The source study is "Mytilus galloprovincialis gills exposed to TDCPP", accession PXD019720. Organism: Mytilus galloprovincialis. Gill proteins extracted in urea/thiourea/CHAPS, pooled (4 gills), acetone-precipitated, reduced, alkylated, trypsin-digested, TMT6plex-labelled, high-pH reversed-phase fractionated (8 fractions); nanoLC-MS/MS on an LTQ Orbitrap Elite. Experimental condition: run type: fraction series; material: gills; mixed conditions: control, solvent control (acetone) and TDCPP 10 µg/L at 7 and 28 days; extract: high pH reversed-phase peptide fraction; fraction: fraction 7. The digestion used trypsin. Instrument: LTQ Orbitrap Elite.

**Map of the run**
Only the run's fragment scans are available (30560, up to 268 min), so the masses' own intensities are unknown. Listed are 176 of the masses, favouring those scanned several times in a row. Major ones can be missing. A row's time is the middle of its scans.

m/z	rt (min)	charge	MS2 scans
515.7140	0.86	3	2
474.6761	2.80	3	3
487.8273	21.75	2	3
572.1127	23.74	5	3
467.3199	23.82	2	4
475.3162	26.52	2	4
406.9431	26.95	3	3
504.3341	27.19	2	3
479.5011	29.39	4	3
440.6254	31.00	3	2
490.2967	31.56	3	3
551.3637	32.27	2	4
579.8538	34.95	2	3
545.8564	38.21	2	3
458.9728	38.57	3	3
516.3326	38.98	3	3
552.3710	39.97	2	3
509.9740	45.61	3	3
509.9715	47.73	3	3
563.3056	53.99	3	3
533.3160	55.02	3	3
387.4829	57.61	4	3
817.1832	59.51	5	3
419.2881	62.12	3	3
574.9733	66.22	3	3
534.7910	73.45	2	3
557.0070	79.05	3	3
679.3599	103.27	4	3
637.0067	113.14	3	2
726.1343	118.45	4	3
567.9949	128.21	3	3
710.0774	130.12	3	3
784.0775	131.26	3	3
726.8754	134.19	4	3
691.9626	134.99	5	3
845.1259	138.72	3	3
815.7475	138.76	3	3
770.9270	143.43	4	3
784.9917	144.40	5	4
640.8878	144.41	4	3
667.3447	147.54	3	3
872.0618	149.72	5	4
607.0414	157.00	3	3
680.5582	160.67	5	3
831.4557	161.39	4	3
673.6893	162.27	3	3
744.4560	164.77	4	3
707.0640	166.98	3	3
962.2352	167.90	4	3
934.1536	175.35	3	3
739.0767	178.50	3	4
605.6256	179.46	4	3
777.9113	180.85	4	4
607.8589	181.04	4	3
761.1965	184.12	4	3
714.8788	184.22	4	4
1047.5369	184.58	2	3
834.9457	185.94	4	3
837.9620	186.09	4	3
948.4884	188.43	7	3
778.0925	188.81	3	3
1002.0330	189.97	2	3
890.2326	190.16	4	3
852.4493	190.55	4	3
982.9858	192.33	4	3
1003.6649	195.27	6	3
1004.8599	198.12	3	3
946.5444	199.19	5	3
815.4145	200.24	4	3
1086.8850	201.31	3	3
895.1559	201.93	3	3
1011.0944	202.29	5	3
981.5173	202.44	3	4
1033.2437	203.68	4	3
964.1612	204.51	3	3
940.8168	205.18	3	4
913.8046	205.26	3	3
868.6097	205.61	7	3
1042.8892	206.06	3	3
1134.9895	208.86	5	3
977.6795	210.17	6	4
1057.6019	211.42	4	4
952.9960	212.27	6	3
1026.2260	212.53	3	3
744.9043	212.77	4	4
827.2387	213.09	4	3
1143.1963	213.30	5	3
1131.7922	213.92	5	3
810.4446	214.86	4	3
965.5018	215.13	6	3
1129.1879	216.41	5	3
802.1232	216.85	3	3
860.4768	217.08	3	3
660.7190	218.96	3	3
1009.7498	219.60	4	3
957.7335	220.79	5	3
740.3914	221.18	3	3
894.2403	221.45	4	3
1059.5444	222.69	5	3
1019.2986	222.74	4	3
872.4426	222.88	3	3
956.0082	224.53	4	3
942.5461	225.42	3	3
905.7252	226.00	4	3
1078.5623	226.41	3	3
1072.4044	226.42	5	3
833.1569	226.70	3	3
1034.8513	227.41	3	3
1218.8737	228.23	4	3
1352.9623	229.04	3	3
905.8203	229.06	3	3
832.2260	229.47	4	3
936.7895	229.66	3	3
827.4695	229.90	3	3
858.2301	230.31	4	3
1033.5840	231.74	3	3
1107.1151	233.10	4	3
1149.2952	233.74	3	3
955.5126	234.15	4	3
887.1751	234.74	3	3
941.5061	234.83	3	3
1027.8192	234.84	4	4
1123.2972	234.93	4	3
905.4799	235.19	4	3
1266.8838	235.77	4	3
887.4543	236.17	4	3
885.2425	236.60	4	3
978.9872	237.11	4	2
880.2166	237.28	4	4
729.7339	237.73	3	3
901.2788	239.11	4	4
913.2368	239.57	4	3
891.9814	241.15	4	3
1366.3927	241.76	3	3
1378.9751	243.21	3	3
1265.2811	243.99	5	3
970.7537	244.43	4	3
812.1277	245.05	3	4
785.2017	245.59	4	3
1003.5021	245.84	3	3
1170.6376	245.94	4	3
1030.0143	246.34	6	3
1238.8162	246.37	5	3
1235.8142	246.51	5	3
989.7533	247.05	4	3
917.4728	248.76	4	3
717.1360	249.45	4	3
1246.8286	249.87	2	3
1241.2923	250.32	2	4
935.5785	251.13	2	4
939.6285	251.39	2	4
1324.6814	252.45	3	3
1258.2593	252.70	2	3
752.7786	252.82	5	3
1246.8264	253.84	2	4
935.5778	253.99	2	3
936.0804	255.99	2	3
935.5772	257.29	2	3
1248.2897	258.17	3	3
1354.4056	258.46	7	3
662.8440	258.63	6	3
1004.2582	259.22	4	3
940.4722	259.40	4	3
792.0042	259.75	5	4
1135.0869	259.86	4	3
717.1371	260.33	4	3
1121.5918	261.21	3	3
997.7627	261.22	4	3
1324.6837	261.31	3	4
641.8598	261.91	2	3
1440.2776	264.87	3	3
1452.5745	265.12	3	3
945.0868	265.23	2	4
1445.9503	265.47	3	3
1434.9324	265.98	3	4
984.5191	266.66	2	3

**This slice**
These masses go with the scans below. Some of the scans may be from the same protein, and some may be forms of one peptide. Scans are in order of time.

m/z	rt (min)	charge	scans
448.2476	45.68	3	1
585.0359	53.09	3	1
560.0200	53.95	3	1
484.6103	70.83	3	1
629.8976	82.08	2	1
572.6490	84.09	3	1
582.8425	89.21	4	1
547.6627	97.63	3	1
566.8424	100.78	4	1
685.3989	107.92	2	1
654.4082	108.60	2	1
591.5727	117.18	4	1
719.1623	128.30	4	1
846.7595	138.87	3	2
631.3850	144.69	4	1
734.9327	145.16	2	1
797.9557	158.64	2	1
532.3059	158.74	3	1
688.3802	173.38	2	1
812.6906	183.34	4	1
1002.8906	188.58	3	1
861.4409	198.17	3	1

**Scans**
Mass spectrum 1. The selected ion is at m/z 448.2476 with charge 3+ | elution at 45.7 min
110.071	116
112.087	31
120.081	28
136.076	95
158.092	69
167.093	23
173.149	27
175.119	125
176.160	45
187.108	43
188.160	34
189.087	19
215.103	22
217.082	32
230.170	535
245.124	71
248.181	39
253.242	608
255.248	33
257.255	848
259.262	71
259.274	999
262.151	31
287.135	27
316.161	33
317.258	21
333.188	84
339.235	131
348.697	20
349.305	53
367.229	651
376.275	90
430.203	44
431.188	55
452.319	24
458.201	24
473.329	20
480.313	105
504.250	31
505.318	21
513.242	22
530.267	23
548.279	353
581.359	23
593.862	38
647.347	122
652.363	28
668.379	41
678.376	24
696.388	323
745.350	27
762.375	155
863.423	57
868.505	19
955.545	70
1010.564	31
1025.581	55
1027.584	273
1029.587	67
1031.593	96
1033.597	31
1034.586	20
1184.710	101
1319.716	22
Candidate: [TMT6plex]-HITDVTNASR
Match probability: 99%
Close rivals: none close
Source protein: Probable glycerol kinase (MGAL_10B049513, A0A8B6GWM4)
Interpreted peaks: immonium H (110.07); immonium R-17 (112.09); y1-17 (158.09); y1 (175.12); tag ion (230.17); y2-17 (245.12); y2 (262.15); internal TNA (287.14); y3-17 (316.16); y3 (333.19); a1 (339.24); b4^2 (348.70); b1 (367.23); y4-17 (430.20); a2 (452.32); b2 (480.31); y5-18 (530.27); y5 (548.28); b3 (581.36); y6 (647.35); b4-18 (678.38); b4 (696.39); y7-17 (745.35); y7 (762.38); y8 (863.42)

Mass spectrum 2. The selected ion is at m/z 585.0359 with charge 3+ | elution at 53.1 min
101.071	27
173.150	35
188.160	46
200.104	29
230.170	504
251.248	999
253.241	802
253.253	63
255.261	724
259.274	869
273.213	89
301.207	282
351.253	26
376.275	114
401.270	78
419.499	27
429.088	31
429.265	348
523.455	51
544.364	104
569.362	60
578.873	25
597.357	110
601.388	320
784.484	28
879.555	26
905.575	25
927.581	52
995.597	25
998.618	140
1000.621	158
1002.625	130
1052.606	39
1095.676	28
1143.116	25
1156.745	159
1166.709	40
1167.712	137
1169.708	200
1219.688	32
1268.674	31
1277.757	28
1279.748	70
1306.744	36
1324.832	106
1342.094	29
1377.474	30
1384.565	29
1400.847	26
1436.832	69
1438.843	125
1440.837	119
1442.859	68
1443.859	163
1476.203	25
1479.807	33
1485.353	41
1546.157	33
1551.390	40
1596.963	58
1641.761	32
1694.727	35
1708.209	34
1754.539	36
Candidate: [TMT6plex]-AQPAPTK[TMT6plex]GPAK[TMT6plex]
Match probability: 99%
Close rivals: none close
Source protein: Dynein heavy chain, axonemal (MGAL_10B085544, A0A8B6FT09)
Interpreted peaks: immonium Q (101.07); tag ion (230.17); a1 (273.21); b1 (301.21); y1 (376.28); a2 (401.27); b2 (429.27); y3 (544.36); a4 (569.36); y7^2 (578.87); b4 (597.36); y4 (601.39); y7 (1156.75); y9 (1324.83)

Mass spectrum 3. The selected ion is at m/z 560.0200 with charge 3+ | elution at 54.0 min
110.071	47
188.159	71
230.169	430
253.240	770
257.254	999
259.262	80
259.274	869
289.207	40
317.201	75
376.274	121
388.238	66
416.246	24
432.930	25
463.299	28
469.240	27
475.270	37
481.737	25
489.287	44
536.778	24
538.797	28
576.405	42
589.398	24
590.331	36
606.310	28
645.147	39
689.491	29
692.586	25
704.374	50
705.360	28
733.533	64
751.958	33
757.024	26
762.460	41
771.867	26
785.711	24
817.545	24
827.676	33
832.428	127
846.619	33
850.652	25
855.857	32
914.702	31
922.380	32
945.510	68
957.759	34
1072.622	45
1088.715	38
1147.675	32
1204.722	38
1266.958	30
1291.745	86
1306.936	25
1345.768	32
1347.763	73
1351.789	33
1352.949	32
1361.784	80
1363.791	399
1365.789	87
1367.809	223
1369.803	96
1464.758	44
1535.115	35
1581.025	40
Candidate: [TMT6plex]-SATTNQIK[TMT6plex]K[TMT6plex]
Match probability: 90%
Close rivals: none close
Source protein: DnaJ homolog subfamily B member 11 (MGAL_10B002755, A0A8B6DP55)
Interpreted peaks: tag ion (230.17); a1 (289.21); b1 (317.20); y1 (376.27); b2 (388.24); b3 (489.29); b4 (590.33); b5 (704.37); y2 (733.53); b6 (832.43); y3 (846.62); b7 (945.51); y5 (1088.72)

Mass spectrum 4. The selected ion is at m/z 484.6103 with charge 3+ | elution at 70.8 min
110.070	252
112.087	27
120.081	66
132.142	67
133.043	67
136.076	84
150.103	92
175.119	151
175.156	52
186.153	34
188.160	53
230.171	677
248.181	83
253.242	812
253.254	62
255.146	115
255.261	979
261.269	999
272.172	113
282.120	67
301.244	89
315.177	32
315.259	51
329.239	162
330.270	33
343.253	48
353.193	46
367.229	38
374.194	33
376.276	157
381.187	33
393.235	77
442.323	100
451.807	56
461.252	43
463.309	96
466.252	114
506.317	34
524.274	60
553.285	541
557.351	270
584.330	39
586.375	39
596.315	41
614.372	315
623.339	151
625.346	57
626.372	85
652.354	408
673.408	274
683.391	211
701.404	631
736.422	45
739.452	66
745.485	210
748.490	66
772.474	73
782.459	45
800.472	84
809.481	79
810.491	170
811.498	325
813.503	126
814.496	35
Candidate: [TMT6plex]-VIDGSVVSGHPR
Match probability: 99%
Close rivals: none close
Source protein: Cysteine sulfinic acid decarboxylase (MGAL_10B028584, A0A8B6FAM4)
Interpreted peaks: immonium H (110.07); immonium R-17 (112.09); y1 (175.12); tag ion (230.17); y2-17 (255.15); y2 (272.17); internal SGH (282.12); a1 (301.24); b1 (329.24); internal VSGH (381.19); b2 (442.32); y4 (466.25); y5 (553.29); b3 (557.35); a4 (586.38); b4 (614.37); y6 (652.35); a5 (673.41); b5-18 (683.39); b5 (701.40); a6 (772.47); b6-18 (782.46); b6 (800.47)

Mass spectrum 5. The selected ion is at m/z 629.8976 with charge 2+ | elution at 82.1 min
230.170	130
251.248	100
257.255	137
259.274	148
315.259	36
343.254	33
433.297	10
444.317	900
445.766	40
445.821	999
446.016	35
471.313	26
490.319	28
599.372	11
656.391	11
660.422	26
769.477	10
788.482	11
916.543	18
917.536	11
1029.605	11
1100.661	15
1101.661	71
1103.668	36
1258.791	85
Candidate: [TMT6plex]-IQQGLGGK[TMT6plex]
Match probability: 90%
Close rivals: none close
Source protein: Long-chain-fatty-acid--CoA ligase (MGAL_10B018154, A0A8B6BMF4)
Interpreted peaks: tag ion (230.17); a1 (315.26); b1 (343.25); y2 (433.30); b2 (471.31); y3 (490.32); b3 (599.37); b4 (656.39); y5 (660.42); b5 (769.48); y6 (788.48); y7 (916.54); parent (1258.79)

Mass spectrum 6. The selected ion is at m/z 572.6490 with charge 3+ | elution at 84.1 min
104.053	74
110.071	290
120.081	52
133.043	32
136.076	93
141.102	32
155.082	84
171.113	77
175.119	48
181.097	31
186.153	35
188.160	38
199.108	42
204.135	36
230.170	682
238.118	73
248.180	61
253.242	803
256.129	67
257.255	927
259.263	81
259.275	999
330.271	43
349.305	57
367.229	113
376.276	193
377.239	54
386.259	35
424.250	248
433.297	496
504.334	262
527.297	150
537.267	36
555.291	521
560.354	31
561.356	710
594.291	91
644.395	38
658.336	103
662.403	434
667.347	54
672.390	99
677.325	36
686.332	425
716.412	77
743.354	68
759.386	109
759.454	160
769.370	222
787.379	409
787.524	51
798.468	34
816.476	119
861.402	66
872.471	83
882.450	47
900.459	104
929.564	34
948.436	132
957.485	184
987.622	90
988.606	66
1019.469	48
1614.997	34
Candidate: [TMT6plex]-HGMMTLGPTGAGK[TMT6plex]
Match probability: 99%
Close rivals: none close
Source protein: Dynein heavy chain, axonemal (MGAL_10B085544, A0A8B6FT09)
Interpreted peaks: immonium M (104.05); immonium H (110.07); internal GP (155.08); internal LG (171.11); internal PT-18 (181.10); internal PT (199.11); tag ion (230.17); internal GPT-18 (238.12); internal GPT (256.13); b1 (367.23); y1 (376.28); b2 (424.25); y2 (433.30); y3 (504.33); a3 (527.30); b3 (555.29); y4 (561.36); y5-18 (644.40); a4 (658.34); y5 (662.40); b4 (686.33); a5 (759.39); y6 (759.45); b5-18 (769.37); b5 (787.38); y7-18 (798.47); y7 (816.48); a6 (872.47); b6-18 (882.45); b6 (900.46); y8 (929.56); b7 (957.49)

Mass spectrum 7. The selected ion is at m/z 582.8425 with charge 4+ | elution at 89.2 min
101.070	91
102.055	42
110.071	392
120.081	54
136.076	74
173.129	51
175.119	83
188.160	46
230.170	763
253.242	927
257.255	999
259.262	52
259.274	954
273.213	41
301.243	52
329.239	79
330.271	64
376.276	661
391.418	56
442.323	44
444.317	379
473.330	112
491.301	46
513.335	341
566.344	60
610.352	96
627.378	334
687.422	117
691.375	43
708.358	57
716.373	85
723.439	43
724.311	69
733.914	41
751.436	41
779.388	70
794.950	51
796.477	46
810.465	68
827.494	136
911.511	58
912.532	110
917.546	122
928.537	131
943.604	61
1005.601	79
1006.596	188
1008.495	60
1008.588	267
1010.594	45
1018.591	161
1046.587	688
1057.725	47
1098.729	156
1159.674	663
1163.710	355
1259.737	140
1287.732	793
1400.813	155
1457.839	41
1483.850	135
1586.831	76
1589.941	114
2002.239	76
Candidate: [TMT6plex]-EK[TMT6plex]SNELQLTSLNHK[TMT6plex]
Match probability: 99%
Close rivals: none close
Source protein: Dynein heavy chain, axonemal (MGAL_10B085544, A0A8B6FT09)
Interpreted peaks: immonium Q (101.07); immonium E (102.06); immonium H (110.07); tag ion (230.17); y1 (376.28); y2 (513.34); y3-17 (610.35); y3 (627.38); y4-17 (723.44); b9^2 (751.44); b10^2 (794.95); y5-17 (810.47); y5 (827.49); y6-17 (911.51); b4 (917.55); y6 (928.54); a5 (1018.59); b5 (1046.59); b6 (1159.67); a7 (1259.74); b7 (1287.73); b8 (1400.81); b9-18 (1483.85)

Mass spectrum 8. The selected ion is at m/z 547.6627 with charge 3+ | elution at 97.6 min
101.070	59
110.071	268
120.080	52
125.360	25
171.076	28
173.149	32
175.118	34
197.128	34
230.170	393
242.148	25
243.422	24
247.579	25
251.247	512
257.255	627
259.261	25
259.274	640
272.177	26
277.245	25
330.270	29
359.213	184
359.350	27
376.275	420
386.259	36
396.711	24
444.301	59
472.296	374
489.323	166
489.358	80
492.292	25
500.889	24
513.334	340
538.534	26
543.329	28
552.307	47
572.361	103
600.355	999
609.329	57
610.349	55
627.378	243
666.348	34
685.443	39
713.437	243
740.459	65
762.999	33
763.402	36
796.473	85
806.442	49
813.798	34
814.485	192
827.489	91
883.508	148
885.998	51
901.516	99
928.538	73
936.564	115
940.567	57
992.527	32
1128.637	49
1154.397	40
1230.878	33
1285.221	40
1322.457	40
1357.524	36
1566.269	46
Candidate: [TMT6plex]-ELQITSLNHK[TMT6plex]
Match probability: 50%
Close rivals: [TMT6plex]-ELQLTSLNHK[TMT6plex] (prob. 50%)
Source protein: Dynein heavy chain, axonemal (MGAL_10B085544, A0A8B6FT09)
Interpreted peaks (top candidate): immonium Q (101.07); immonium H (110.07); tag ion (230.17); internal LQ (242.15); b1 (359.21); y1 (376.28); a2 (444.30); b2 (472.30); y2 (513.33); a3 (572.36); b3 (600.36); y3-17 (610.35); y3 (627.38); a4 (685.44); b4 (713.44); y4 (740.46); b5-18 (796.47); b5 (814.49); y5 (827.49); b6-18 (883.51); b6 (901.52); y6 (928.54); b8 (1128.64)

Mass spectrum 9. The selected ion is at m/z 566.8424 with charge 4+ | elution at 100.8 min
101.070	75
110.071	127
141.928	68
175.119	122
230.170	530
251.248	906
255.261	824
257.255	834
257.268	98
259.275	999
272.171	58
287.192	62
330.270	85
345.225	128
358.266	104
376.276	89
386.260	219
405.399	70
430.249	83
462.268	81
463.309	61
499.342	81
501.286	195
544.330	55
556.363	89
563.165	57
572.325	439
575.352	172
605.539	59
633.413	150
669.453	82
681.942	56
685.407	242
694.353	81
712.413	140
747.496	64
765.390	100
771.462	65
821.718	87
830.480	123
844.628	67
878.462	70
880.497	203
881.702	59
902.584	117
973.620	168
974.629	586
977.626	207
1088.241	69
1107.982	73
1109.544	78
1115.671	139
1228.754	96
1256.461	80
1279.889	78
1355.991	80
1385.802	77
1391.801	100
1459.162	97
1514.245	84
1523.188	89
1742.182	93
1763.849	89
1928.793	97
Candidate: [TMT6plex]-AEAALQTIK[TMT6plex]PAHISTVR
Match probability: 99%
Close rivals: none close
Source protein: Dynein heavy chain, axonemal (MGAL_10B085544, A0A8B6FT09)
Interpreted peaks: immonium Q (101.07); immonium H (110.07); y1 (175.12); tag ion (230.17); b2 (430.25); y4 (462.27); b3 (501.29); a4 (544.33); b4 (572.33); y5 (575.35); b5 (685.41); y6 (712.41); y8 (880.50)

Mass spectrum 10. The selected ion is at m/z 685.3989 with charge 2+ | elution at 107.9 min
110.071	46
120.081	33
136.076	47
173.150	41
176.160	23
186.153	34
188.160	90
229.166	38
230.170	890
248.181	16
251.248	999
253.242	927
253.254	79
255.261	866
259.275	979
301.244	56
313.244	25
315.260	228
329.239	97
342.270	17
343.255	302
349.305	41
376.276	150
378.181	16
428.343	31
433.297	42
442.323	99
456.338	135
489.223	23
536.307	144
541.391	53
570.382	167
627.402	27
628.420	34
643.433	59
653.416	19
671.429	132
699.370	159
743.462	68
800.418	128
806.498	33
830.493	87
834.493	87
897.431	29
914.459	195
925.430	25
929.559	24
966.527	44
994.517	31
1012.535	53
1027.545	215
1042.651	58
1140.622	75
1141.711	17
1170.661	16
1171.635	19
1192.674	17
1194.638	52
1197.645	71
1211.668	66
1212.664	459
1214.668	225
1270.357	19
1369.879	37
Candidate: [TMT6plex]-LLNTYC[Carbamidomethyl]K[TMT6plex]
Match probability: 99%
Close rivals: none close
Source protein: Dynein heavy chain, axonemal (MGAL_10B085544, A0A8B6FT09)
Interpreted peaks: immonium Y (136.08); tag ion (230.17); a1 (315.26); b1 (343.26); y1 (376.28); a2 (428.34); b2 (456.34); y2 (536.31); b3 (570.38); a4 (643.43); b4-18 (653.42); b4 (671.43); y3 (699.37); y4 (800.42); a5 (806.50); b5 (834.49); y5-17 (897.43); y5 (914.46); a6 (966.53); b6 (994.52); y6 (1027.55)
Probably co-isolated: [TMT6plex]-VLVSGPGVGK[TMT6plex] (2+, m/z 685.94): y2 (433.30); b2 (442.32); b3 (541.39); b4 (628.42); y6 (743.46); y7 (830.49); y8 (929.56); y9 (1042.65)

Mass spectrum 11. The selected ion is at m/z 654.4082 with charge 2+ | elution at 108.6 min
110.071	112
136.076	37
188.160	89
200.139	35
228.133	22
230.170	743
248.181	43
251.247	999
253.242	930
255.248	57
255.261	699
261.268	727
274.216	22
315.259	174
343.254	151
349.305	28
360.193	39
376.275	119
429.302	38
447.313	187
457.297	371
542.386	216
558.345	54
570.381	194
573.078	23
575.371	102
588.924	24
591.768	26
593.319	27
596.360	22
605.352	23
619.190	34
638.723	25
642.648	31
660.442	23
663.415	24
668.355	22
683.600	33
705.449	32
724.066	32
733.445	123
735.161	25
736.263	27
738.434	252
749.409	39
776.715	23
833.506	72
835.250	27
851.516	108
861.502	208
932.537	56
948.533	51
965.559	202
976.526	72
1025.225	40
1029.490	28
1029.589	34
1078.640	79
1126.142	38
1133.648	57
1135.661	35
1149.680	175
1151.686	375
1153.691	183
Candidate: [TMT6plex]-LNIYQAK[TMT6plex]
Match probability: 99%
Close rivals: none close
Source protein: Dynein heavy chain, axonemal (MGAL_10B085544, A0A8B6FT09)
Interpreted peaks: immonium Y (136.08); tag ion (230.17); a1 (315.26); b1 (343.25); y1 (376.28); a2 (429.30); y2 (447.31); b2 (457.30); a3 (542.39); y3-17 (558.35); b3 (570.38); y3 (575.37); a4 (705.45); b4 (733.45); y4 (738.43); a5 (833.51); y5 (851.52); b5 (861.50); b6 (932.54); y6-17 (948.53); y6 (965.56)

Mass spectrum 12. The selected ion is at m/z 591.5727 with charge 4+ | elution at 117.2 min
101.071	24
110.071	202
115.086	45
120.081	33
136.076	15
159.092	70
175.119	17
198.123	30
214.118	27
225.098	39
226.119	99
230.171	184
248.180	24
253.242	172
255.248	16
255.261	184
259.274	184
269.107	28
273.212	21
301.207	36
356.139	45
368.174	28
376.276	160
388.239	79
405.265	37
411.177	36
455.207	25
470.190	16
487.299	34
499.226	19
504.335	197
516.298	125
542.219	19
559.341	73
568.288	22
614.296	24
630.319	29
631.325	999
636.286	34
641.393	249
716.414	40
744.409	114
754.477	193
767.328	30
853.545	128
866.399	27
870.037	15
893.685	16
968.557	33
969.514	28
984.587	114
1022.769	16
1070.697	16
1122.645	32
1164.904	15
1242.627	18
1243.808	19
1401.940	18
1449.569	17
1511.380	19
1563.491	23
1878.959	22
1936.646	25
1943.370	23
Candidate: [TMT6plex]-ASQDIPQWSHMVLHQK[TMT6plex]
Match probability: 99%
Close rivals: none close
Source protein: Dynein heavy chain, axonemal (MGAL_10B085544, A0A8B6FT09)
Interpreted peaks: immonium Q (101.07); immonium H (110.07); immonium W (159.09); internal PQ-28 (198.12); internal SH (225.10); internal PQ (226.12); tag ion (230.17); internal HM (269.11); a1 (273.21); b1 (301.21); internal SHM (356.14); internal HMV (368.17); y1 (376.28); b2 (388.24); internal WSH (411.18); internal SHMV (455.21); internal PQWS (499.23); y2 (504.34); b3 (516.30); internal WSHM (542.22); b4-17 (614.30); b4 (631.33); internal PQWSH (636.29); y3 (641.39); a5 (716.41); b5 (744.41); y4 (754.48); internal PQWSHM (767.33); y5 (853.55); b7 (969.51); y6 (984.59); b9 (1242.63)

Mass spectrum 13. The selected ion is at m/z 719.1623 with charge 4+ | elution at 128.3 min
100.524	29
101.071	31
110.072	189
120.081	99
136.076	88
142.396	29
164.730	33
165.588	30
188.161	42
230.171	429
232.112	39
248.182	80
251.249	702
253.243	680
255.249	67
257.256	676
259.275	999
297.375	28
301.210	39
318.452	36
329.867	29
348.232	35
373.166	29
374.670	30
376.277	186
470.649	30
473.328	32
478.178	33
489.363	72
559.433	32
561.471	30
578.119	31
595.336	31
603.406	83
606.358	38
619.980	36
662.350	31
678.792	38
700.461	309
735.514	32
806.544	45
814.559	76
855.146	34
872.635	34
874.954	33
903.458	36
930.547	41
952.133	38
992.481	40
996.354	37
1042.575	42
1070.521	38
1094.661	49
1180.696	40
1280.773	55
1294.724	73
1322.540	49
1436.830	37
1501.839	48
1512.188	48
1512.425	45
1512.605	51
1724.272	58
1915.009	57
Candidate: [TMT6plex]-K[TMT6plex]VQSMFDK[TMT6plex]YEETPNLK[TMT6plex]
Match probability: 90%
Close rivals: none close
Source protein: Long-chain-fatty-acid--CoA ligase (MGAL_10B018154, A0A8B6BMF4)
Interpreted peaks: immonium Q (101.07); immonium F (120.08); immonium Y (136.08); tag ion (230.17); y1 (376.28); y2 (489.36); a1 (559.43); y3 (603.41); y4 (700.46); b3 (814.56); y6 (930.55); y7-17 (1042.58); b7 (1294.72)

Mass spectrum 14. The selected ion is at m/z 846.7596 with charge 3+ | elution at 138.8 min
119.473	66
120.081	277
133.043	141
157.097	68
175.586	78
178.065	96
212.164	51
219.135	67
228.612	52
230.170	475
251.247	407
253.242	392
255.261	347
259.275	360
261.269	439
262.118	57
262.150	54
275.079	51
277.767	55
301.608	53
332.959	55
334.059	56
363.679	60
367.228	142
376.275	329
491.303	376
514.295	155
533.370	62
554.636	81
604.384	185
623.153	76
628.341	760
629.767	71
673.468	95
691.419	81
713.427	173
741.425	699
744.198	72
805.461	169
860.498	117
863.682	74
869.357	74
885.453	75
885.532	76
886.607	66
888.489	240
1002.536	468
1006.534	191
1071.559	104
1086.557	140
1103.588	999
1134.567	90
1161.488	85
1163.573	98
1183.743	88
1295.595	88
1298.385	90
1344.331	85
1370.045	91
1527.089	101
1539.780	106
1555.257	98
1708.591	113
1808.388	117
Candidate: [TMT6plex]-HFNIFNC[Carbamidomethyl]C[Carbamidomethyl]LPSNNSIDK[TMT6plex]
Match probability: 99%
Close rivals: none close
Source protein: Dynein heavy chain, axonemal (MGAL_10B085544, A0A8B6FT09)
Interpreted peaks: immonium F (120.08); immonium C(cam) (133.04); tag ion (230.17); internal FN (262.12); internal NC[Carbamidomethyl] (275.08); b1 (367.23); y1 (376.28); y2 (491.30); b2 (514.30); y3 (604.38); b3 (628.34); y4 (691.42); a4 (713.43); b4 (741.43); y5 (805.46); a5 (860.50); b5 (888.49); b6 (1002.54); y7 (1006.53); y8-17 (1086.56); y8 (1103.59)

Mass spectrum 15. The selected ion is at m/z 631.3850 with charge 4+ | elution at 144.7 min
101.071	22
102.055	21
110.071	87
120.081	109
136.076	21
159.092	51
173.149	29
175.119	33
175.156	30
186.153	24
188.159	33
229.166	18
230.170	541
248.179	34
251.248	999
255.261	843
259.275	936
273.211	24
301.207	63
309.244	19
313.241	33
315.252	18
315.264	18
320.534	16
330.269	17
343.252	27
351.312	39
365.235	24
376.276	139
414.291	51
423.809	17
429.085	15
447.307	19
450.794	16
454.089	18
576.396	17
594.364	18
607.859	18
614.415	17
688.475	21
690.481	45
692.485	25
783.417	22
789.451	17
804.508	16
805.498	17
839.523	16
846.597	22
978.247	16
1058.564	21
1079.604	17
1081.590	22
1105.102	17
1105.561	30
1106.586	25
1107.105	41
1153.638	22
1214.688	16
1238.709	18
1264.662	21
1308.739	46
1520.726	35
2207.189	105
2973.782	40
Candidate: [TMT6plex]-ALK[TMT6plex]EWQAFEDLK[TMT6plex]K[TMT6plex]
Match probability: 90%
Close rivals: none close
Source protein: Dynein heavy chain, axonemal (MGAL_10B085544, A0A8B6FT09)
Interpreted peaks: immonium Q (101.07); immonium E (102.06); immonium F (120.08); immonium W (159.09); tag ion (230.17); a1 (273.21); b1 (301.21); y1 (376.28); b2 (414.29); y3^2 (423.81); b4^2 (450.79); b6^2 (607.86)

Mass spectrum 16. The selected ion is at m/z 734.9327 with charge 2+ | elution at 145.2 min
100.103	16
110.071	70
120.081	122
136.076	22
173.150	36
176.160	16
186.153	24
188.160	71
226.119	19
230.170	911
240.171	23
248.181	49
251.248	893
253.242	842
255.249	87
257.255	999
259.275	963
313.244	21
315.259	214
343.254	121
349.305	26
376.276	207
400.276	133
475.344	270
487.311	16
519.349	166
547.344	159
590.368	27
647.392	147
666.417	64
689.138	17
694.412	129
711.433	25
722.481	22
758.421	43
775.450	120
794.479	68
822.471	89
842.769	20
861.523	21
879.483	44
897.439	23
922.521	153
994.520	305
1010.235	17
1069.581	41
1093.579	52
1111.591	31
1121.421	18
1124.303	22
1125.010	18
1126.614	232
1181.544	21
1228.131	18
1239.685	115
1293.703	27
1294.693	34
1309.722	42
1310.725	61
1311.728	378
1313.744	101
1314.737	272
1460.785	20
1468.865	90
Candidate: [TMT6plex]-IGFFQGDVK[TMT6plex]
Match probability: 99%
Close rivals: none close
Source protein: Long-chain-fatty-acid--CoA ligase (MGAL_10B018154, A0A8B6BMF4)
Interpreted peaks: immonium F (120.08); tag ion (230.17); a1 (315.26); b1 (343.25); y1 (376.28); b2 (400.28); y2 (475.34); a3 (519.35); b3 (547.34); y3 (590.37); y4 (647.39); a4 (666.42); b4 (694.41); y5-17 (758.42); y5 (775.45); a5 (794.48); b5 (822.47); y6 (922.52); b7 (994.52); y7 (1069.58); b8 (1093.58); y8 (1126.61); parent (1468.87)

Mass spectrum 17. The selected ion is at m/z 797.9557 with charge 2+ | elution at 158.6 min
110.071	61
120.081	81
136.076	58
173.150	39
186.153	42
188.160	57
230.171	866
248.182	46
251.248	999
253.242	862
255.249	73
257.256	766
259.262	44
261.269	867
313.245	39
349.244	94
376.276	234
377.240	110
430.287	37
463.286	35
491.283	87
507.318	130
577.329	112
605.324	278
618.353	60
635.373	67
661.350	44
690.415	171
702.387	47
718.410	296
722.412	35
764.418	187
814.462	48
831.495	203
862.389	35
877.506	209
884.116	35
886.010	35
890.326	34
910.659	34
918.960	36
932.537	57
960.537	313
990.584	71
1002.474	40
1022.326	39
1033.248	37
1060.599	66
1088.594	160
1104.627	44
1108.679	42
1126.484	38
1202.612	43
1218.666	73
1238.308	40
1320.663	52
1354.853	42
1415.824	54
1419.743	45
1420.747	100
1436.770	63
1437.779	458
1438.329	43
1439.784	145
Candidate: [TMT6plex]-FNNLLEQMK[TMT6plex]
Match probability: 99%
Close rivals: none close
Source protein: Dynein heavy chain, axonemal (MGAL_10B085544, A0A8B6FT09)
Interpreted peaks: immonium F (120.08); tag ion (230.17); a1 (349.24); y1 (376.28); b1 (377.24); a2 (463.29); b2 (491.28); y2 (507.32); a3 (577.33); b3 (605.32); y3-17 (618.35); y3 (635.37); a4 (690.42); b4 (718.41); y4 (764.42); b5-17 (814.46); b5 (831.50); y5 (877.51); a6 (932.54); b6 (960.54); y6 (990.58); a7 (1060.60); b7 (1088.59); y7 (1104.63); b8-17 (1202.61); y8 (1218.67)

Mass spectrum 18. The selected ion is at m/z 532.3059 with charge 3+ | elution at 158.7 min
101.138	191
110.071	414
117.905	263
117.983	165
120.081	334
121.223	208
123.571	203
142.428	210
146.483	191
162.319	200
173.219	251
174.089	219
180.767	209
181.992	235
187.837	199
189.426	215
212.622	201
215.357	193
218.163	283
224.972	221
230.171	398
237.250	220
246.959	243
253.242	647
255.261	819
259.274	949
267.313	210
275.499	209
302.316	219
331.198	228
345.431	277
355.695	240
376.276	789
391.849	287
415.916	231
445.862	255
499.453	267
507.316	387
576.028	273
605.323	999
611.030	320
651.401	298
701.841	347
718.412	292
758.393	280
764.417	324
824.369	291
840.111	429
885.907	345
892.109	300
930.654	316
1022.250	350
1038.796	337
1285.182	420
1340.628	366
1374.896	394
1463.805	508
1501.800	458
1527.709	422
The same neutral mass as scan 17, in a different charge state and at about the same time. The peaks in common include scan 17's b3, b4, y1, y2 and y4.
Candidate: [TMT6plex]-FNNLLEQMK[TMT6plex]
Match probability: 98%
Close rivals: none close
Source protein: Dynein heavy chain, axonemal (MGAL_10B085544, A0A8B6FT09)
Interpreted peaks: immonium F (120.08); tag ion (230.17); y1 (376.28); y2 (507.32); b3 (605.32); b4 (718.41); y4 (764.42)

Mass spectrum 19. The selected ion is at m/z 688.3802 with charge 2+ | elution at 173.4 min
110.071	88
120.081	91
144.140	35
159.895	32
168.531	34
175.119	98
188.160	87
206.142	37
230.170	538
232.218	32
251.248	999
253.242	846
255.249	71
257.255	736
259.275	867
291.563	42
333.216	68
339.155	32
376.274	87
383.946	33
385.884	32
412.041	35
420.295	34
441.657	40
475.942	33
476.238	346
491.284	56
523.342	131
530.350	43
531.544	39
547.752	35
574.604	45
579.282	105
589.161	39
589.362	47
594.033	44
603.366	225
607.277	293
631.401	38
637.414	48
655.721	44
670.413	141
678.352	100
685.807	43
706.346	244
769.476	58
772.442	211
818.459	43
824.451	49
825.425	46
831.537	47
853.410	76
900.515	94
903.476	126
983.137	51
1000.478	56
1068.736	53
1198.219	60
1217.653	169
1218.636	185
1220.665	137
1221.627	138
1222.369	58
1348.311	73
Candidate: [TMT6plex]-MDMVFFK[TMT6plex]
Match probability: 99%
Close rivals: none close
Source protein: Dynein heavy chain, axonemal (MGAL_10B085544, A0A8B6FT09)
Interpreted peaks: immonium F (120.08); tag ion (230.17); a1 (333.22); y1 (376.27); b2 (476.24); y2 (523.34); a3 (579.28); b3 (607.28); y3 (670.41); a4 (678.35); b4 (706.35); y4 (769.48); b5 (853.41); y5 (900.52); b6 (1000.48)

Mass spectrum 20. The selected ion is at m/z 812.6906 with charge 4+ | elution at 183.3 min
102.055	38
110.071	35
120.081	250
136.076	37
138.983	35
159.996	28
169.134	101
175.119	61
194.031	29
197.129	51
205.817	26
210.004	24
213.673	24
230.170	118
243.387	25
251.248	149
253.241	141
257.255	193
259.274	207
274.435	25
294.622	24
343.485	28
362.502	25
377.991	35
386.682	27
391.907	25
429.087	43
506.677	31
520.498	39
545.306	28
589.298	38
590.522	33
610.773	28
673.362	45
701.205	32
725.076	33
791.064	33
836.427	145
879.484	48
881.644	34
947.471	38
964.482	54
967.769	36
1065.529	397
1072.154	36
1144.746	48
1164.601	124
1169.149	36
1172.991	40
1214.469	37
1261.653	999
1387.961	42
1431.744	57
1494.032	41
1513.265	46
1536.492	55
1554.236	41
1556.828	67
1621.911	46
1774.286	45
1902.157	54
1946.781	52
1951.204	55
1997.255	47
Candidate: [TMT6plex]-K[TMT6plex]YVTFSGGEELFGLPVTQYQELQR
Match probability: 90%
Close rivals: none close
Source protein: Dynein heavy chain, axonemal (MGAL_10B085544, A0A8B6FT09)
Interpreted peaks: immonium E (102.06); immonium F (120.08); immonium Y (136.08); internal PV-28 (169.13); y1 (175.12); internal PV (197.13); tag ion (230.17); y4 (545.31); internal PVTQY (589.30); y5 (673.36); y6 (836.43); y7-17 (947.47); y7 (964.48); y8 (1065.53); y9 (1164.60); y10 (1261.65); y12 (1431.74); b10 (1556.83)

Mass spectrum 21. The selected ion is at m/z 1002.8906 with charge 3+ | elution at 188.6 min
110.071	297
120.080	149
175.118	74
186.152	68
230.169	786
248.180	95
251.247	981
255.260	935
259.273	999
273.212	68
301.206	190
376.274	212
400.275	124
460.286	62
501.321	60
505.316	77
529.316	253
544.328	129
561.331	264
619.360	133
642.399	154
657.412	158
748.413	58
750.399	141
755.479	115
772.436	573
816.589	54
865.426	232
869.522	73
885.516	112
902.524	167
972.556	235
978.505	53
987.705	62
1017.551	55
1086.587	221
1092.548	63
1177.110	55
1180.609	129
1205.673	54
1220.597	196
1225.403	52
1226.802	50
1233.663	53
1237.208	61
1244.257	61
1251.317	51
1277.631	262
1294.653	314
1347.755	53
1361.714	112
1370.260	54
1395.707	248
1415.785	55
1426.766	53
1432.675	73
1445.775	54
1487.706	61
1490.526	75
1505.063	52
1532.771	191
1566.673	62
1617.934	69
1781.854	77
Candidate: [TMT6plex]-AVELLNK[TMT6plex]FENIGGANLDMNEK[TMT6plex]
Match probability: 99%
Close rivals: none close
Source protein: Dynein heavy chain, axonemal (MGAL_10B085544, A0A8B6FT09)
Interpreted peaks: immonium F (120.08); tag ion (230.17); a1 (273.21); b1 (301.21); y1 (376.27); b2 (400.28); a3 (501.32); y2 (505.32); b3 (529.32); y3 (619.36); b4 (642.40); internal NK[TMT6plex]FE (748.41); y4 (750.40); b5 (755.48); y5 (865.43); b6 (869.52); b12-17^2 (885.52); y6 (978.51); y7 (1092.55); y9 (1220.60); y10 (1277.63)

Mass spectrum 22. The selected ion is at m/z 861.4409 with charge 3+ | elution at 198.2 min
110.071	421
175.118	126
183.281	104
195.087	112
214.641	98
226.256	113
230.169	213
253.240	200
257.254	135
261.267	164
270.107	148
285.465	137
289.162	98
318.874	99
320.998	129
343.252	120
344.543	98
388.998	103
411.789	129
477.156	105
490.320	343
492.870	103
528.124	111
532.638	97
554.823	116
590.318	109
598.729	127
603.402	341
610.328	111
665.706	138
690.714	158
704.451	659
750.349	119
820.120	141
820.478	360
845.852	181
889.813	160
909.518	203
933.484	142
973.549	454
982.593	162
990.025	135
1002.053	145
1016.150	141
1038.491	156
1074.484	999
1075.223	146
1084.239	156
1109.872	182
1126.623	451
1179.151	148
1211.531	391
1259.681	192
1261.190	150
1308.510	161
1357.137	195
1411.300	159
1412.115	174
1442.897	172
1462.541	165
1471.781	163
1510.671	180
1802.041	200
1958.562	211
Candidate: [TMT6plex]-LFITPGDVEGLHGVC[Carbamidomethyl]C[Carbamidomethyl]YFLR
Match probability: 90%
Close rivals: none close
Source protein: Dynein heavy chain, axonemal (MGAL_10B085544, A0A8B6FT09)
Interpreted peaks: immonium H (110.07); y1 (175.12); tag ion (230.17); internal PGD (270.11); b1 (343.25); internal GVC[Carbamidomethyl]C[Carbamidomethyl] (477.16); b2 (490.32); b3 (603.40); b4 (704.45); b7 (973.55); y8 (1074.48); y9 (1211.53); y12 (1510.67)

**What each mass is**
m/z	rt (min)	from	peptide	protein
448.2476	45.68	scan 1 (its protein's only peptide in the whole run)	[TMT6plex]-HITDVTNASR	Probable glycerol kinase (A0A8B6GWM4) (rests on one peptide)
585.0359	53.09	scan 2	[TMT6plex]-AQPAPTK[TMT6plex]GPAK[TMT6plex]	Dynein heavy chain, axonemal (A0A8B6FT09)
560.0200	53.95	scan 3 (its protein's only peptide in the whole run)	[TMT6plex]-SATTNQIK[TMT6plex]K[TMT6plex]	DnaJ homolog subfamily B member 11 (A0A8B6DP55) (rests on one peptide)
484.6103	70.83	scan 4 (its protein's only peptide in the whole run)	[TMT6plex]-VIDGSVVSGHPR	Cysteine sulfinic acid decarboxylase (A0A8B6FAM4) (rests on one peptide)
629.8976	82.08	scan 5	[TMT6plex]-IQQGLGGK[TMT6plex]	Long-chain-fatty-acid--CoA ligase (A0A8B6BMF4)
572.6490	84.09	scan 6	[TMT6plex]-HGMMTLGPTGAGK[TMT6plex]	Dynein heavy chain, axonemal (A0A8B6FT09)
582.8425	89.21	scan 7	[TMT6plex]-EK[TMT6plex]SNELQLTSLNHK[TMT6plex]	Dynein heavy chain, axonemal (A0A8B6FT09)
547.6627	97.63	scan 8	[TMT6plex]-ELQITSLNHK[TMT6plex] (I or L uncertain)	Dynein heavy chain, axonemal (A0A8B6FT09)
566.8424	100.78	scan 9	[TMT6plex]-AEAALQTIK[TMT6plex]PAHISTVR	Dynein heavy chain, axonemal (A0A8B6FT09)
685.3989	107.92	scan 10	[TMT6plex]-LLNTYC[Carbamidomethyl]K[TMT6plex]	Dynein heavy chain, axonemal (A0A8B6FT09)
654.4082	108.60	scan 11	[TMT6plex]-LNIYQAK[TMT6plex]	Dynein heavy chain, axonemal (A0A8B6FT09)
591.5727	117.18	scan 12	[TMT6plex]-ASQDIPQWSHMVLHQK[TMT6plex]	Dynein heavy chain, axonemal (A0A8B6FT09)
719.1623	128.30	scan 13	[TMT6plex]-K[TMT6plex]VQSMFDK[TMT6plex]YEETPNLK[TMT6plex]	Long-chain-fatty-acid--CoA ligase (A0A8B6BMF4)
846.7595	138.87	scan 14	[TMT6plex]-HFNIFNC[Carbamidomethyl]C[Carbamidomethyl]LPSNNSIDK[TMT6plex]	Dynein heavy chain, axonemal (A0A8B6FT09)
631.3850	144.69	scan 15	[TMT6plex]-ALK[TMT6plex]EWQAFEDLK[TMT6plex]K[TMT6plex]	Dynein heavy chain, axonemal (A0A8B6FT09)
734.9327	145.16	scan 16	[TMT6plex]-IGFFQGDVK[TMT6plex]	Long-chain-fatty-acid--CoA ligase (A0A8B6BMF4)
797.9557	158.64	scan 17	[TMT6plex]-FNNLLEQMK[TMT6plex]	Dynein heavy chain, axonemal (A0A8B6FT09)
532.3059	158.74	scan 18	[TMT6plex]-FNNLLEQMK[TMT6plex]	Dynein heavy chain, axonemal (A0A8B6FT09)
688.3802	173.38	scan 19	[TMT6plex]-MDMVFFK[TMT6plex]	Dynein heavy chain, axonemal (A0A8B6FT09)
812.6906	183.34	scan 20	[TMT6plex]-K[TMT6plex]YVTFSGGEELFGLPVTQYQELQR	Dynein heavy chain, axonemal (A0A8B6FT09)
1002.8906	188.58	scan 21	[TMT6plex]-AVELLNK[TMT6plex]FENIGGANLDMNEK[TMT6plex]	Dynein heavy chain, axonemal (A0A8B6FT09)
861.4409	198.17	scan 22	[TMT6plex]-LFITPGDVEGLHGVC[Carbamidomethyl]C[Carbamidomethyl]YFLR	Dynein heavy chain, axonemal (A0A8B6FT09)

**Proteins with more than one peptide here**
- Scans 2, 6, 7, 8, 9, 10, 11, 12, 14, 15, 17, 18, 19, 20, 21 and 22: 15 peptides of Dynein heavy chain, axonemal (MGAL_10B085544, A0A8B6FT09). These scans cover residues 60-70, 174-193, 357-365, 627-647, 1069-1084, 1375-1381, 1388-1411, 1466-1478, 2269-2281, 2733-2749, 2935-2941, 3303-3319, 3627-3640 and 4272-4278 of its 4635 residues.
- Scans 5, 13 and 16: 3 peptides of Long-chain-fatty-acid--CoA ligase (MGAL_10B018154, A0A8B6BMF4). These scans cover residues 190-205, 325-333 and 405-412 of its 625 residues.